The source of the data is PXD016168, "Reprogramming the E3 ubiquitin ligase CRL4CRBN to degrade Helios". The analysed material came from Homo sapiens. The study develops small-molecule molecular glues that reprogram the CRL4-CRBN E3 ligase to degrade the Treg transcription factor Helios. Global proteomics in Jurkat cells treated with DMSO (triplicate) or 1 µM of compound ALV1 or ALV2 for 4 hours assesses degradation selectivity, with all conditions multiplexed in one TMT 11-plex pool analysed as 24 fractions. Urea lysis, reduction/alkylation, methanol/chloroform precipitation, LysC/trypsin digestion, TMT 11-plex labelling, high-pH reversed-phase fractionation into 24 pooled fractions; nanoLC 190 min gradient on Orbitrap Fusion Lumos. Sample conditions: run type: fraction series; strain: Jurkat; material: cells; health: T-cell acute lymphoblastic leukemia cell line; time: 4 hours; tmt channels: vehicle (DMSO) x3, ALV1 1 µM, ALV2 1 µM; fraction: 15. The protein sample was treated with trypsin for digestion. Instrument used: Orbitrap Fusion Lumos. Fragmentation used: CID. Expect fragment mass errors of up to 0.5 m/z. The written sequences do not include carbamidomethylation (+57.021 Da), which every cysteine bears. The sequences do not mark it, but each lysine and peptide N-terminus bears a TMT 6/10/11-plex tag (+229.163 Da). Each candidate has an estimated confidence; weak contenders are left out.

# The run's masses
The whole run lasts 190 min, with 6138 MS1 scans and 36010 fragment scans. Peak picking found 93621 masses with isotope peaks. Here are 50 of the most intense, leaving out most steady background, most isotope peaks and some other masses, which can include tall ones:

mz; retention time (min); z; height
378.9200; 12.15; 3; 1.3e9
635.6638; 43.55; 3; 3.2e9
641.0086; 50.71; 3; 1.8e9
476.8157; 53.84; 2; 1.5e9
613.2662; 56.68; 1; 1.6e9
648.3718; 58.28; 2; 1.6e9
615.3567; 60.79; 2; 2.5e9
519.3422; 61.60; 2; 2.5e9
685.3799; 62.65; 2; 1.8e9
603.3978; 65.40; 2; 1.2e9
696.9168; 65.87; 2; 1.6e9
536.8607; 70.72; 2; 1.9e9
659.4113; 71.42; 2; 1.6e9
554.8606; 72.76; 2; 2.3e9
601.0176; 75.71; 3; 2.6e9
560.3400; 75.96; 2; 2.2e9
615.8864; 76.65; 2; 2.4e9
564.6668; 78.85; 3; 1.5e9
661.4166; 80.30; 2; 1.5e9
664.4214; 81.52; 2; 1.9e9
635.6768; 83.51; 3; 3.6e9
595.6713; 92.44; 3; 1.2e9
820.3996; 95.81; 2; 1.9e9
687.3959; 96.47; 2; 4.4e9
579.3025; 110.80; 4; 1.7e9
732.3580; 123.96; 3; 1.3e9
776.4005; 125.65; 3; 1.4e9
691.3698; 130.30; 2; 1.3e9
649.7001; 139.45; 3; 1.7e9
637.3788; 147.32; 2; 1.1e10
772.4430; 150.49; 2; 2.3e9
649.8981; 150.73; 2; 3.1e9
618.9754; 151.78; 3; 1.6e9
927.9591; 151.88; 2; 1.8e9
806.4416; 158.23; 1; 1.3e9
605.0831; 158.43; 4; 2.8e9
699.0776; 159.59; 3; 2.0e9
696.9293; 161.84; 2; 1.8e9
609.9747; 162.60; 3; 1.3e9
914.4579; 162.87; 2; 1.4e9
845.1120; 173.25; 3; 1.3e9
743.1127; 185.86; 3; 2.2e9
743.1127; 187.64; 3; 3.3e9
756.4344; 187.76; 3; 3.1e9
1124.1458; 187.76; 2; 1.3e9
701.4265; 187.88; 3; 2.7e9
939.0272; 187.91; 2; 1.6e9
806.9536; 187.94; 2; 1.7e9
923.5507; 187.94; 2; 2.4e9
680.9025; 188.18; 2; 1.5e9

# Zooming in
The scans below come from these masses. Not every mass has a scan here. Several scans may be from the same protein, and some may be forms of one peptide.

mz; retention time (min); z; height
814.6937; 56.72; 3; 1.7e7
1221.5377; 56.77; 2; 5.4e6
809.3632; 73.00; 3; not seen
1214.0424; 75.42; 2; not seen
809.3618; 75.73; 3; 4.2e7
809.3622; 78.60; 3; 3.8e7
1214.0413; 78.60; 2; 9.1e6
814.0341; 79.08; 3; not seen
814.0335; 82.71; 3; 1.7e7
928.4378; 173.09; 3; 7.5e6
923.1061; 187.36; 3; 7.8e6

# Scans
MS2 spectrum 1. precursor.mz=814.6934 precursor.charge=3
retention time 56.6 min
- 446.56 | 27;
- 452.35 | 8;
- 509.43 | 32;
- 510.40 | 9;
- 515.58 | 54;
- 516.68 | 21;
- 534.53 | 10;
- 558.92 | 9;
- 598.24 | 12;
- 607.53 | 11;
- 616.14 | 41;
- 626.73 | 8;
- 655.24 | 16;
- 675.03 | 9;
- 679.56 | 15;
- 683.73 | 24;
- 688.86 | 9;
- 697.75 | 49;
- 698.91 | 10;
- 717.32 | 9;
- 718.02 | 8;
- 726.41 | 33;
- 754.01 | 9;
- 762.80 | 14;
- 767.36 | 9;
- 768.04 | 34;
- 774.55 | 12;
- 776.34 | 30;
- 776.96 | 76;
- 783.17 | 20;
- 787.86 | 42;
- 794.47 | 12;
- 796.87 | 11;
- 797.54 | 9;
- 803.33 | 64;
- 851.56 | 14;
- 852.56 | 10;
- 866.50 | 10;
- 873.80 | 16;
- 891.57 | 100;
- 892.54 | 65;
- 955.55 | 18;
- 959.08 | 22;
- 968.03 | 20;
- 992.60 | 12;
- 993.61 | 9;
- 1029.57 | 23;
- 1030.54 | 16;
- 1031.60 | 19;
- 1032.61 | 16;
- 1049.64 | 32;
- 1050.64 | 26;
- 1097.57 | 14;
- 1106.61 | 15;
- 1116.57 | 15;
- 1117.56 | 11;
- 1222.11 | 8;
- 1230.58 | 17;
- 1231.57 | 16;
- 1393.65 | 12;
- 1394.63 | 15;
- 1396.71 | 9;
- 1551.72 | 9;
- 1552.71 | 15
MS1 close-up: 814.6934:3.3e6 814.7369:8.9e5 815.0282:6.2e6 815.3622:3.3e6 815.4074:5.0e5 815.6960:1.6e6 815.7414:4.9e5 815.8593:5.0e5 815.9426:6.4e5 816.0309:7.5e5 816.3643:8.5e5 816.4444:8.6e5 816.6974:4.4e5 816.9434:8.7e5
What each peak is:
452.35  y(4)
509.43  y(5)
679.56  y(7)
794.47  y(8)
891.57  y(9)
446.56  y(9)++
992.60  y(10)
1049.64  y(11)
866.50  b(6)
1029.57  b(7)
515.58  b(7)++
1116.57  b(8)
1230.58  b(10)
1393.65  b(11)
697.75  b(11)++
1551.72  b(13)
776.34  b(13)++
1031.60  y(11)-H2O
1396.71  y(15)-NH3
510.40  y(5) isotope
892.54  y(9) isotope
993.61  y(10) isotope
1030.54  b(7) isotope
1032.61  y(11)-H2O isotope
1050.64  y(11) isotope
1117.56  b(8) isotope
1231.57  b(10) isotope
Peptide candidates:
1) M[+15.9949]GM[+15.9949]GNNYSGGYGTPDGLGGYGR - 99%
Protein: Heterogeneous nuclear ribonucleoprotein H3 (HNRNPH3, P31942)

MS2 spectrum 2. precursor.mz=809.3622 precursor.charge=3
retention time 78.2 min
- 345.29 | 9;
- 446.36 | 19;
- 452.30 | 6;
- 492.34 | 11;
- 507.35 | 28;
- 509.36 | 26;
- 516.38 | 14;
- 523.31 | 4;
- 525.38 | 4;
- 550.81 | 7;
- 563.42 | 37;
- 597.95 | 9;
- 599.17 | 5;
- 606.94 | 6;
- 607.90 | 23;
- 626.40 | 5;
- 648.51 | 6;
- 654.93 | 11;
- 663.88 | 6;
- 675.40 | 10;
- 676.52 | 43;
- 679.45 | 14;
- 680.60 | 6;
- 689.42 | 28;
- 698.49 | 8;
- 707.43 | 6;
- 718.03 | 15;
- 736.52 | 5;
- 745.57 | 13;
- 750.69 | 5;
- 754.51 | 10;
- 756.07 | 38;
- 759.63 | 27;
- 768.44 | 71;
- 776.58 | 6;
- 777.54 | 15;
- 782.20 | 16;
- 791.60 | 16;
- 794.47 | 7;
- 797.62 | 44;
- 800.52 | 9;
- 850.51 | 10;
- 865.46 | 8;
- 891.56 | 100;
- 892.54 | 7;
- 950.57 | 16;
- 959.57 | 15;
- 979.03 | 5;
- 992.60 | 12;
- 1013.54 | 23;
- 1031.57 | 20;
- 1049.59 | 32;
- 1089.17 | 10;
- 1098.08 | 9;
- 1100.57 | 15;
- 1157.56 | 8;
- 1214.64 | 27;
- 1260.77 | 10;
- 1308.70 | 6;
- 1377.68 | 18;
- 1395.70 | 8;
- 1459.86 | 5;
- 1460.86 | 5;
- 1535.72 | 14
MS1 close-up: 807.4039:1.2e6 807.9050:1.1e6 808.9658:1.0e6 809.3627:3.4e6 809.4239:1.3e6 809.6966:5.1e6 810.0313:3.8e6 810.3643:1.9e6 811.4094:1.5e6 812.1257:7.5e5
Relative to scan 1, this peptide measures about 15.99 Da lighter. Recurring here: that scan's y(4), y(5), y(7), y(8), y(9), y(9)++, y(10) and y(11). Shifted by that mass, divided by the ion's charge: scan 1's b(6) to 850.51, b(7) to 1013.54, b(7)++ to 507.35, b(8) to 1100.57, b(10) to 1214.64.
What each peak is:
452.30  y(4)
509.36  y(5)
679.45  y(7)
794.47  y(8)
891.56  y(9)
446.36  y(9)++
992.60  y(10)
1049.59  y(11)
525.38  y(11)++
606.94  y(12)++
663.88  y(14)++
707.43  y(15)++
736.52  b(5)
850.51  b(6)
1013.54  b(7)
507.35  b(7)++
1100.57  b(8)
550.81  b(8)++
1157.56  b(9)
1214.64  b(10)
607.90  b(10)++
1377.68  b(11)
689.42  b(11)++
718.03  b(12)++
1535.72  b(13)
768.44  b(13)++
959.57  b(17)++
1098.08  b(20)++
492.34  y(5)-NH3
776.58  y(8)-H2O
777.54  y(8)-NH3
1031.57  y(11)-H2O
516.38  y(11)-H2O++
597.95  y(12)-H2O++
626.40  y(13)-H2O++
1308.70  y(14)-H2O
654.93  y(14)-H2O++
1395.70  y(15)-H2O
698.49  y(15)-H2O++
759.63  b(13)-H2O++
865.46  b(15)-H2O++
950.57  b(17)-H2O++
979.03  b(18)-H2O++
1089.17  b(20)-H2O++
680.60  y(7) isotope
892.54  y(9) isotope
Peptide candidates:
1) MGM[+15.9949]GNNYSGGYGTPDGLGGYGR - 70%
2) M[+15.9949]GMGNNYSGGYGTPDGLGGYGR - 30%
Protein: Heterogeneous nuclear ribonucleoprotein H3 (HNRNPH3, P31942)

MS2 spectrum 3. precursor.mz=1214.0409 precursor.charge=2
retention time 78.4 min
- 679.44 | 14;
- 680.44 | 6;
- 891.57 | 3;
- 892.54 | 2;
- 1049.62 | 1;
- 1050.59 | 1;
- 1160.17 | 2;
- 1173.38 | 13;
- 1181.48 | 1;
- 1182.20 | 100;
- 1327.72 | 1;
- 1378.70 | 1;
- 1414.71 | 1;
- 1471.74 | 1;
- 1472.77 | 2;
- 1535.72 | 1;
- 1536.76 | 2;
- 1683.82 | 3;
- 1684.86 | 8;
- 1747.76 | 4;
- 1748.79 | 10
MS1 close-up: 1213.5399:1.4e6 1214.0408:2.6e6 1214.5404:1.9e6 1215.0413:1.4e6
What each peak is:
679.44  y(7)
891.57  y(9)
1535.72  b(13)
1747.76  b(15)
680.44  y(7) isotope
892.54  y(9) isotope
Peptide candidates:
1) M[+15.9949]GMGNNYSGGYGTPDGLGGYGR as its M+1 isotope - 30%
2) MGM[+15.9949]GNNYSGGYGTPDGLGGYGR as its M+1 isotope - 30%
Protein: Heterogeneous nuclear ribonucleoprotein H3 (HNRNPH3, P31942), if the peptide is right

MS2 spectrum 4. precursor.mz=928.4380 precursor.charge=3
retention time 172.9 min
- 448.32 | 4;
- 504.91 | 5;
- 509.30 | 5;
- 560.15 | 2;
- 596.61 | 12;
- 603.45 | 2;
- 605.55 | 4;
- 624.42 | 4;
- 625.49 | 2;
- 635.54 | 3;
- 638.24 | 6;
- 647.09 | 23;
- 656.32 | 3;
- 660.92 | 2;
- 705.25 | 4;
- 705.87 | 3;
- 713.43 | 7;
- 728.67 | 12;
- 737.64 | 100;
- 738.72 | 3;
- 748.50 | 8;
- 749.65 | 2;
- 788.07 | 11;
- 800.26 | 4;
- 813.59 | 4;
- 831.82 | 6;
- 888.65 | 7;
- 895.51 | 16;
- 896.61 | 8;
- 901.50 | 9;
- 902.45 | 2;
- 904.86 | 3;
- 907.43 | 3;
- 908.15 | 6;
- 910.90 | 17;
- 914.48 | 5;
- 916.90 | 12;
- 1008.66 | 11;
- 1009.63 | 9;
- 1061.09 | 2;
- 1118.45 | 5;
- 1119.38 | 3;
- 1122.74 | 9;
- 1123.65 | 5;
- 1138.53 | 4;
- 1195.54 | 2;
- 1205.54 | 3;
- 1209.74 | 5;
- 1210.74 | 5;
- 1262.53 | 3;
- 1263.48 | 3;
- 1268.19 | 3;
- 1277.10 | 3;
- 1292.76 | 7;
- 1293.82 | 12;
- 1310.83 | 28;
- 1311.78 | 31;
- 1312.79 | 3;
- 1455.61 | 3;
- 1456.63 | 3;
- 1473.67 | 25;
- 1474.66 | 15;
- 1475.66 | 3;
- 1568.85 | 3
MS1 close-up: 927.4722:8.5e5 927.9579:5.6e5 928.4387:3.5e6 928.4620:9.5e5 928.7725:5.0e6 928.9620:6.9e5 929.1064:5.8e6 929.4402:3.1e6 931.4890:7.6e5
What each peak is:
509.30  y(5)
656.32  y(6)
713.43  y(7)
914.48  y(10)
1118.45  y(12)
1205.54  y(13)
603.45  y(13)++
1262.53  y(14)
1473.67  y(17)
737.64  y(17)++
788.07  y(18)++
888.65  y(20)++
635.54  b(3)
748.50  b(4)
895.51  b(5)
1008.66  b(6)
1122.74  b(7)
1209.74  b(8)
1310.83  b(9)
1455.61  y(17)-H2O
1292.76  b(9)-H2O
1293.82  b(9)-NH3
749.65  b(4) isotope
896.61  b(5) isotope
1009.63  b(6) isotope
1119.38  y(12) isotope
1123.65  b(7) isotope
1263.48  y(14) isotope
1474.66  y(17) isotope
Peptide candidates:
1) YIELFLNSTPGGGSGM[+15.9949]GGSGM[+15.9949]GGYGR - 99%
Protein: Heterogeneous nuclear ribonucleoprotein H3 (HNRNPH3, P31942)

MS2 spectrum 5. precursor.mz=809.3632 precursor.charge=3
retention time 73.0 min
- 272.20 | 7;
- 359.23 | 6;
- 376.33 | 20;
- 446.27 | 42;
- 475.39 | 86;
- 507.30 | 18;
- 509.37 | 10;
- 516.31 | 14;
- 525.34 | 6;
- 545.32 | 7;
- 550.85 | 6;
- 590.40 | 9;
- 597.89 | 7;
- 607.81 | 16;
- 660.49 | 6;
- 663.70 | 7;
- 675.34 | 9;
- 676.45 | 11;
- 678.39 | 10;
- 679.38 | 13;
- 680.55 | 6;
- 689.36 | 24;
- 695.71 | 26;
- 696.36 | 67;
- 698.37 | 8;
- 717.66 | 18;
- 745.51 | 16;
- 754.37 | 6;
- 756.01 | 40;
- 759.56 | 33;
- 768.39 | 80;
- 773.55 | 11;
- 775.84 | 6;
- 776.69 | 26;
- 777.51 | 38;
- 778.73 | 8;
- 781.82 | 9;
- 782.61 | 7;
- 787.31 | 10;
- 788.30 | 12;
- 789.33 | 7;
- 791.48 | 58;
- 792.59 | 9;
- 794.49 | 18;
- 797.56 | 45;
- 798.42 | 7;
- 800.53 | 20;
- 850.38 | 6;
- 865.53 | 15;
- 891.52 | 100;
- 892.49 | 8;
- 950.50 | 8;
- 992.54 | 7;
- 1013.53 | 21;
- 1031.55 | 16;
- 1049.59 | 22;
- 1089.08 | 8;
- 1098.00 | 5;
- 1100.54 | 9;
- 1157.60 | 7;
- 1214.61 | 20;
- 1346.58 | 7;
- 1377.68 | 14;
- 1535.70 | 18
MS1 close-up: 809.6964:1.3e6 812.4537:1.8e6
Compared with scan 1, this peptide measures about 15.99 Da lighter. Recurring here: scan 1's y(5), y(7), y(8), y(9), y(9)++, y(10) and y(11). Shifted by that mass, divided by the ion's charge: that scan's b(6) to 850.38, b(7) to 1013.53, b(7)++ to 507.30, b(8) to 1100.54, b(10) to 1214.61.
What each peak is:
509.37  y(5)
679.38  y(7)
794.49  y(8)
891.52  y(9)
446.27  y(9)++
992.54  y(10)
1049.59  y(11)
525.34  y(11)++
850.38  b(6)
1013.53  b(7)
507.30  b(7)++
1100.54  b(8)
550.85  b(8)++
1157.60  b(9)
1214.61  b(10)
607.81  b(10)++
1377.68  b(11)
689.36  b(11)++
1535.70  b(13)
768.39  b(13)++
1098.00  b(20)++
1031.55  y(11)-H2O
516.31  y(11)-H2O++
597.89  y(12)-H2O++
698.37  y(15)-H2O++
759.56  b(13)-H2O++
865.53  b(15)-H2O++
950.50  b(17)-H2O++
1089.08  b(20)-H2O++
892.49  y(9) isotope
Peptide candidates:
1) MGM[+15.9949]GNNYSGGYGTPDGLGGYGR - 55%
2) M[+15.9949]GMGNNYSGGYGTPDGLGGYGR - 40%
Protein: Heterogeneous nuclear ribonucleoprotein H3 (HNRNPH3, P31942)

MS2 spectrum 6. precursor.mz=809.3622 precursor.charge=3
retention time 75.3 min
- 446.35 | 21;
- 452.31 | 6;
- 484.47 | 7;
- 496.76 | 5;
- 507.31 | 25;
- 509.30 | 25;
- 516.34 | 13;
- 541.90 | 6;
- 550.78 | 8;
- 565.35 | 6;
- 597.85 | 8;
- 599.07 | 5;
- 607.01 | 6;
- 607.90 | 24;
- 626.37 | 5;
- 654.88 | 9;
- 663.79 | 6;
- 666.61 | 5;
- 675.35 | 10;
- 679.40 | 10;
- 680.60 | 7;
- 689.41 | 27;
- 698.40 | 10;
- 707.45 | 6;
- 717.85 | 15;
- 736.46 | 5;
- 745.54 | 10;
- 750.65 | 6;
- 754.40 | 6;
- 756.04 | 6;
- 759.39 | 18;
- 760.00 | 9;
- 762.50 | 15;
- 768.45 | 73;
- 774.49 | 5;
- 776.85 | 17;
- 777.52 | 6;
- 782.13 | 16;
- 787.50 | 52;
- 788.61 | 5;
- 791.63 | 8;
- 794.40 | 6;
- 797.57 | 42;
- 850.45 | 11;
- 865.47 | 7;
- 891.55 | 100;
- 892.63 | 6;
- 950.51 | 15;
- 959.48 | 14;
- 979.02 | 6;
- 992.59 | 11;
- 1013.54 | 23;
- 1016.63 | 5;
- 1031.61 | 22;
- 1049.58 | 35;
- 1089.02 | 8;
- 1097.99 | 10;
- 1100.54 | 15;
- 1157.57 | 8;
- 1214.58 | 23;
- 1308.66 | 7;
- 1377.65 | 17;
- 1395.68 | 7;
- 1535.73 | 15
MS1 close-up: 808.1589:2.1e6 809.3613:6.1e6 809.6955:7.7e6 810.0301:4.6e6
Relative to scan 1, the neutral mass is about 15.99 Da lighter. Shared peaks include that scan's y(4), y(5), y(7), y(8), y(9), y(9)++, y(10) and y(11). Shifted by that mass, divided by the ion's charge: scan 1's b(6) to 850.45, b(7) to 1013.54, b(7)++ to 507.31, b(8) to 1100.54, b(10) to 1214.58.
What each peak is:
452.31  y(4)
509.30  y(5)
679.40  y(7)
794.40  y(8)
891.55  y(9)
446.35  y(9)++
992.59  y(10)
496.76  y(10)++
1049.58  y(11)
607.01  y(12)++
663.79  y(14)++
707.45  y(15)++
565.35  b(3)
736.46  b(5)
850.45  b(6)
1013.54  b(7)
507.31  b(7)++
1100.54  b(8)
1157.57  b(9)
1214.58  b(10)
607.90  b(10)++
1377.65  b(11)
689.41  b(11)++
717.85  b(12)++
1535.73  b(13)
768.45  b(13)++
959.48  b(17)++
1016.63  b(19)++
1097.99  b(20)++
777.52  y(8)-NH3
1031.61  y(11)-H2O
516.34  y(11)-H2O++
597.85  y(12)-H2O++
626.37  y(13)-H2O++
1308.66  y(14)-H2O
654.88  y(14)-H2O++
1395.68  y(15)-H2O
698.40  y(15)-H2O++
759.39  b(13)-H2O++
865.47  b(15)-H2O++
950.51  b(17)-H2O++
979.02  b(18)-H2O++
1089.02  b(20)-H2O++
892.63  y(9) isotope
Peptide candidates:
1) MGM[+15.9949]GNNYSGGYGTPDGLGGYGR - 70%
2) M[+15.9949]GMGNNYSGGYGTPDGLGGYGR - 30%
Protein: Heterogeneous nuclear ribonucleoprotein H3 (HNRNPH3, P31942)

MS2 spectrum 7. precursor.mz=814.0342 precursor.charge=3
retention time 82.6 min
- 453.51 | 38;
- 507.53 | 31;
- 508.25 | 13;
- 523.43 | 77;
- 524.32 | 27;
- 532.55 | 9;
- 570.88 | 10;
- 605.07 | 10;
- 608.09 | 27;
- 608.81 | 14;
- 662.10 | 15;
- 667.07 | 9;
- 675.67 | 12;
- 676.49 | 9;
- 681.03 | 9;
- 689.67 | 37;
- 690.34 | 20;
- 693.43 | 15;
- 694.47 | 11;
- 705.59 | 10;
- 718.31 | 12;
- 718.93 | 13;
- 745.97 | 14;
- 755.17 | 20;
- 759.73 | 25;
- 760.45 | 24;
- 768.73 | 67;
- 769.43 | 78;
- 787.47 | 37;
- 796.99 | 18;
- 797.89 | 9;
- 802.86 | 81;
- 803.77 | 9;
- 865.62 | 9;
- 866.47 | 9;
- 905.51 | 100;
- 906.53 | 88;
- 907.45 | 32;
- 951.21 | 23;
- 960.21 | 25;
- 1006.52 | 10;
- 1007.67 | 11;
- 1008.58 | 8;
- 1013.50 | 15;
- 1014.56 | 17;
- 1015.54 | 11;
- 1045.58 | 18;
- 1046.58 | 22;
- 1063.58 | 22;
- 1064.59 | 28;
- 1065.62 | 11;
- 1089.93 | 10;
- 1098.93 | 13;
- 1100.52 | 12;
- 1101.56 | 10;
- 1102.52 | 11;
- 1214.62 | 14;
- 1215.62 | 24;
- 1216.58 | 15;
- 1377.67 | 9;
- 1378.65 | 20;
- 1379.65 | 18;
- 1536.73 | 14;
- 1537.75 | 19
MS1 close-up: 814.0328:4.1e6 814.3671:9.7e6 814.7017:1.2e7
What each peak is:
523.43  y(5)
693.43  y(7)
905.51  y(9)
453.51  y(9)++
1006.52  y(10)
1063.58  y(11)
532.55  y(11)++
1013.50  b(7)
507.53  b(7)++
1100.52  b(8)
1214.62  b(10)
1377.67  b(11)
689.67  b(11)++
768.73  b(13)++
865.62  b(15)-H2O++
1007.67  b(19)-H2O++
524.32  y(5) isotope
1101.56  b(8) isotope
Peptide candidates:
1) M[+15.9949]GMGNNYSGGYGTPDGLGGYGR[+14.0157] - 20%
2) MGM[+15.9949]GNNYSGGYGTPDGLGGYGR[+14.0157] - 20%
Protein: Heterogeneous nuclear ribonucleoprotein H3 (HNRNPH3, P31942), if the peptide is right

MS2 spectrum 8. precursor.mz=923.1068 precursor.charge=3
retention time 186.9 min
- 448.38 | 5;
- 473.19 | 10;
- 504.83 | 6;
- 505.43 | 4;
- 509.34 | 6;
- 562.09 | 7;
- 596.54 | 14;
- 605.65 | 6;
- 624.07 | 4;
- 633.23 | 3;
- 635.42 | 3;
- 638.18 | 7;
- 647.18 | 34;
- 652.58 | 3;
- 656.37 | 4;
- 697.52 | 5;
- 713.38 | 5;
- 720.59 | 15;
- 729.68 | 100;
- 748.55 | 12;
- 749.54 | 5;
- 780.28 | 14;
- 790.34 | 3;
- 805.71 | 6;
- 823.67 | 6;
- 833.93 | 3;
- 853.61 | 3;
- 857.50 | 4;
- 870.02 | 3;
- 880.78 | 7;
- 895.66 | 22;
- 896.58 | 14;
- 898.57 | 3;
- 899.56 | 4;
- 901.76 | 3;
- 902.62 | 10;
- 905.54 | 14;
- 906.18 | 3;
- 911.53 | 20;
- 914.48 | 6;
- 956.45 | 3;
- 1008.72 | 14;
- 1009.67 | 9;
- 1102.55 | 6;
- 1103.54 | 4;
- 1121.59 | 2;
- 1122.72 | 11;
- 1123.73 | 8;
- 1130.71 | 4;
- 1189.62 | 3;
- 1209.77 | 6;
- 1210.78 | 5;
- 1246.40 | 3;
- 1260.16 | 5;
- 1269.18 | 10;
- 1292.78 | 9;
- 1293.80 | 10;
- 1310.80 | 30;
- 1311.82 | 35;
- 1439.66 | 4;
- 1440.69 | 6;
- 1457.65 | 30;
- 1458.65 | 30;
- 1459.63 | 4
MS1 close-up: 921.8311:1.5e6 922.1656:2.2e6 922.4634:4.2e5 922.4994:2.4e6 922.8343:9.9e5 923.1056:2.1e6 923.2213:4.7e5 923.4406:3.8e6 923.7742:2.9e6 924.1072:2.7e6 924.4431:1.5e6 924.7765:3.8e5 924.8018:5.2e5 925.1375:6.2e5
Compared with scan 4, the neutral mass is about 15.99 Da lighter. Shared peaks include scan 4's b(6), b(7), b(8), b(9), y(5), y(6), y(7) and y(10). Moved by the same mass, divided by the ion's charge: that scan's y(12) to 1102.55, y(13) to 1189.62, y(17) to 1457.65, y(17)++ to 729.68, y(18)++ to 780.28.
What each peak is:
509.34  y(5)
656.37  y(6)
713.38  y(7)
857.50  y(9)
914.48  y(10)
1102.55  y(12)
1189.62  y(13)
624.07  y(14)++
652.58  y(15)++
1457.65  y(17)
729.68  y(17)++
780.28  y(18)++
635.42  b(3)
748.55  b(4)
895.66  b(5)
1008.72  b(6)
1122.72  b(7)
1209.77  b(8)
1310.80  b(9)
1439.66  y(17)-H2O
1440.69  y(17)-NH3
1292.78  b(9)-H2O
1293.80  b(9)-NH3
720.59  y(17)-H2O++ or a(4)
749.54  b(4) isotope
896.58  b(5) isotope
1009.67  b(6) isotope
1103.54  y(12) isotope
1123.73  b(7) isotope
1210.78  b(8) isotope
1458.65  y(17) isotope
Peptide candidates:
1) YIELFLNSTPGGGSGMGGSGM[+15.9949]GGYGR - 98%
Protein: Heterogeneous nuclear ribonucleoprotein H3 (HNRNPH3, P31942)

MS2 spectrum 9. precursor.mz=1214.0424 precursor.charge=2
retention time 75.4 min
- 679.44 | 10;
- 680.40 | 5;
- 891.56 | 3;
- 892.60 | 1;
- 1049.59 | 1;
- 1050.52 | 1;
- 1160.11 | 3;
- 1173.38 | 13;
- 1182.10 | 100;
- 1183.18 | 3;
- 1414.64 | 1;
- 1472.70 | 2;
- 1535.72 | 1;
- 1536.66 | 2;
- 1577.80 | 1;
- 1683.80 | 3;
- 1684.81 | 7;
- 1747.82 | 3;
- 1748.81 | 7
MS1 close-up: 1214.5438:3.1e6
What each peak is:
679.44  y(7)
891.56  y(9)
1049.59  y(11)
1535.72  b(13)
1747.82  b(15)
680.40  y(7) isotope
892.60  y(9) isotope
Peptide candidates:
1) M[+15.9949]GMGNNYSGGYGTPDGLGGYGR as its M+1 isotope - 35%
2) MGM[+15.9949]GNNYSGGYGTPDGLGGYGR as its M+1 isotope - 25%
Protein: Heterogeneous nuclear ribonucleoprotein H3 (HNRNPH3, P31942), if the peptide is right

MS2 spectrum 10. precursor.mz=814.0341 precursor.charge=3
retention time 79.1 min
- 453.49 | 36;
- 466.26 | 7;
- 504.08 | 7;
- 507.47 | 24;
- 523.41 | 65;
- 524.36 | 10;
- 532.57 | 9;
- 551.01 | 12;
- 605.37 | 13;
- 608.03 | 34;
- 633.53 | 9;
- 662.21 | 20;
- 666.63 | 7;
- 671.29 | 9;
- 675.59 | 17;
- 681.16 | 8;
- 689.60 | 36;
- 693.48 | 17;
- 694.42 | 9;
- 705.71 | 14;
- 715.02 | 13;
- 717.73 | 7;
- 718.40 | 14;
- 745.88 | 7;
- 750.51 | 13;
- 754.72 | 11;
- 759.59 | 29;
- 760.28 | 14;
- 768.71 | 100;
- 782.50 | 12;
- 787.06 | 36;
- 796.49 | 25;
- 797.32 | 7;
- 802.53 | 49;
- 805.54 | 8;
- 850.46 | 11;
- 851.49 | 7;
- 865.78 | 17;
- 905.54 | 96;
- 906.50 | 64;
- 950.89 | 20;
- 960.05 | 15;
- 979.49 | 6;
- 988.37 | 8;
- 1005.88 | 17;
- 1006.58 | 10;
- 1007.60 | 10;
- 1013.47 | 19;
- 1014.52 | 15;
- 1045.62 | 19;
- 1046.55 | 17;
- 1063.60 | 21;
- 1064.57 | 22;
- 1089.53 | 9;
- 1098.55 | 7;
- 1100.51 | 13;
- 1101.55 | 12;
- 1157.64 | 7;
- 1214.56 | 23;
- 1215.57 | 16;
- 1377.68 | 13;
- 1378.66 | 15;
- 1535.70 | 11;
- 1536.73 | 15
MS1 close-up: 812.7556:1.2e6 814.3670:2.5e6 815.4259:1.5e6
What each peak is:
466.26  y(4)
523.41  y(5)
693.48  y(7)
905.54  y(9)
453.49  y(9)++
1006.58  y(10)
504.08  y(10)++
1063.60  y(11)
532.57  y(11)++
671.29  y(14)++
850.46  b(6)
1013.47  b(7)
507.47  b(7)++
1100.51  b(8)
551.01  b(8)++
1157.64  b(9)
1214.56  b(10)
608.03  b(10)++
1377.68  b(11)
689.60  b(11)++
717.73  b(12)++
1535.70  b(13)
768.71  b(13)++
1045.62  y(11)-H2O
633.53  y(13)-H2O++
787.06  y(16)-H2O++
759.59  b(13)-H2O++
1007.60  b(19)-H2O++
524.36  y(5) isotope
694.42  y(7) isotope
851.49  b(6) isotope
906.50  y(9) isotope
1014.52  b(7) isotope
1215.57  b(10) isotope
Peptide candidates:
1) MGM[+15.9949]GNNYSGGYGTPDGLGGYGR[+14.0157] - 50%
2) M[+15.9949]GMGNNYSGGYGTPDGLGGYGR[+14.0157] - 35%
Protein: Heterogeneous nuclear ribonucleoprotein H3 (HNRNPH3, P31942)

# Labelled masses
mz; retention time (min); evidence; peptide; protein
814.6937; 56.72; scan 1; M[+15.9949]GM[+15.9949]GNNYSGGYGTPDGLGGYGR; HNRNPH3
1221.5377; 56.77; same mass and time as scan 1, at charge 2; M[+15.9949]GM[+15.9949]GNNYSGGYGTPDGLGGYGR; HNRNPH3
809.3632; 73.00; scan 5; MGM[+15.9949]GNNYSGGYGTPDGLGGYGR (site uncertain); HNRNPH3
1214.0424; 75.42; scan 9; M[+15.9949]GMGNNYSGGYGTPDGLGGYGR as its M+1 isotope (only a guess); HNRNPH3, if the peptide is right
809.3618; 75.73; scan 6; MGM[+15.9949]GNNYSGGYGTPDGLGGYGR (site uncertain); HNRNPH3
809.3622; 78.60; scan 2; MGM[+15.9949]GNNYSGGYGTPDGLGGYGR (site uncertain); HNRNPH3
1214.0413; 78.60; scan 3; M[+15.9949]GMGNNYSGGYGTPDGLGGYGR as its M+1 isotope (only a guess); HNRNPH3, if the peptide is right
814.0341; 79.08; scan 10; MGM[+15.9949]GNNYSGGYGTPDGLGGYGR[+14.0157] (site uncertain); HNRNPH3
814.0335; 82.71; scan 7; M[+15.9949]GMGNNYSGGYGTPDGLGGYGR[+14.0157] (only a guess); HNRNPH3, if the peptide is right
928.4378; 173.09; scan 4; YIELFLNSTPGGGSGM[+15.9949]GGSGM[+15.9949]GGYGR; HNRNPH3
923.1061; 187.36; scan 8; YIELFLNSTPGGGSGMGGSGM[+15.9949]GGYGR; HNRNPH3

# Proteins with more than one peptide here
- Scans 1, 2, 4, 5, 6, 8 and 10: 2 peptides of Heterogeneous nuclear ribonucleoprotein H3 (HNRNPH3, P31942). These scans cover residues 262-287 and 302-323 of its 346 residues. Scans 3, 7 and 9 may belong here too.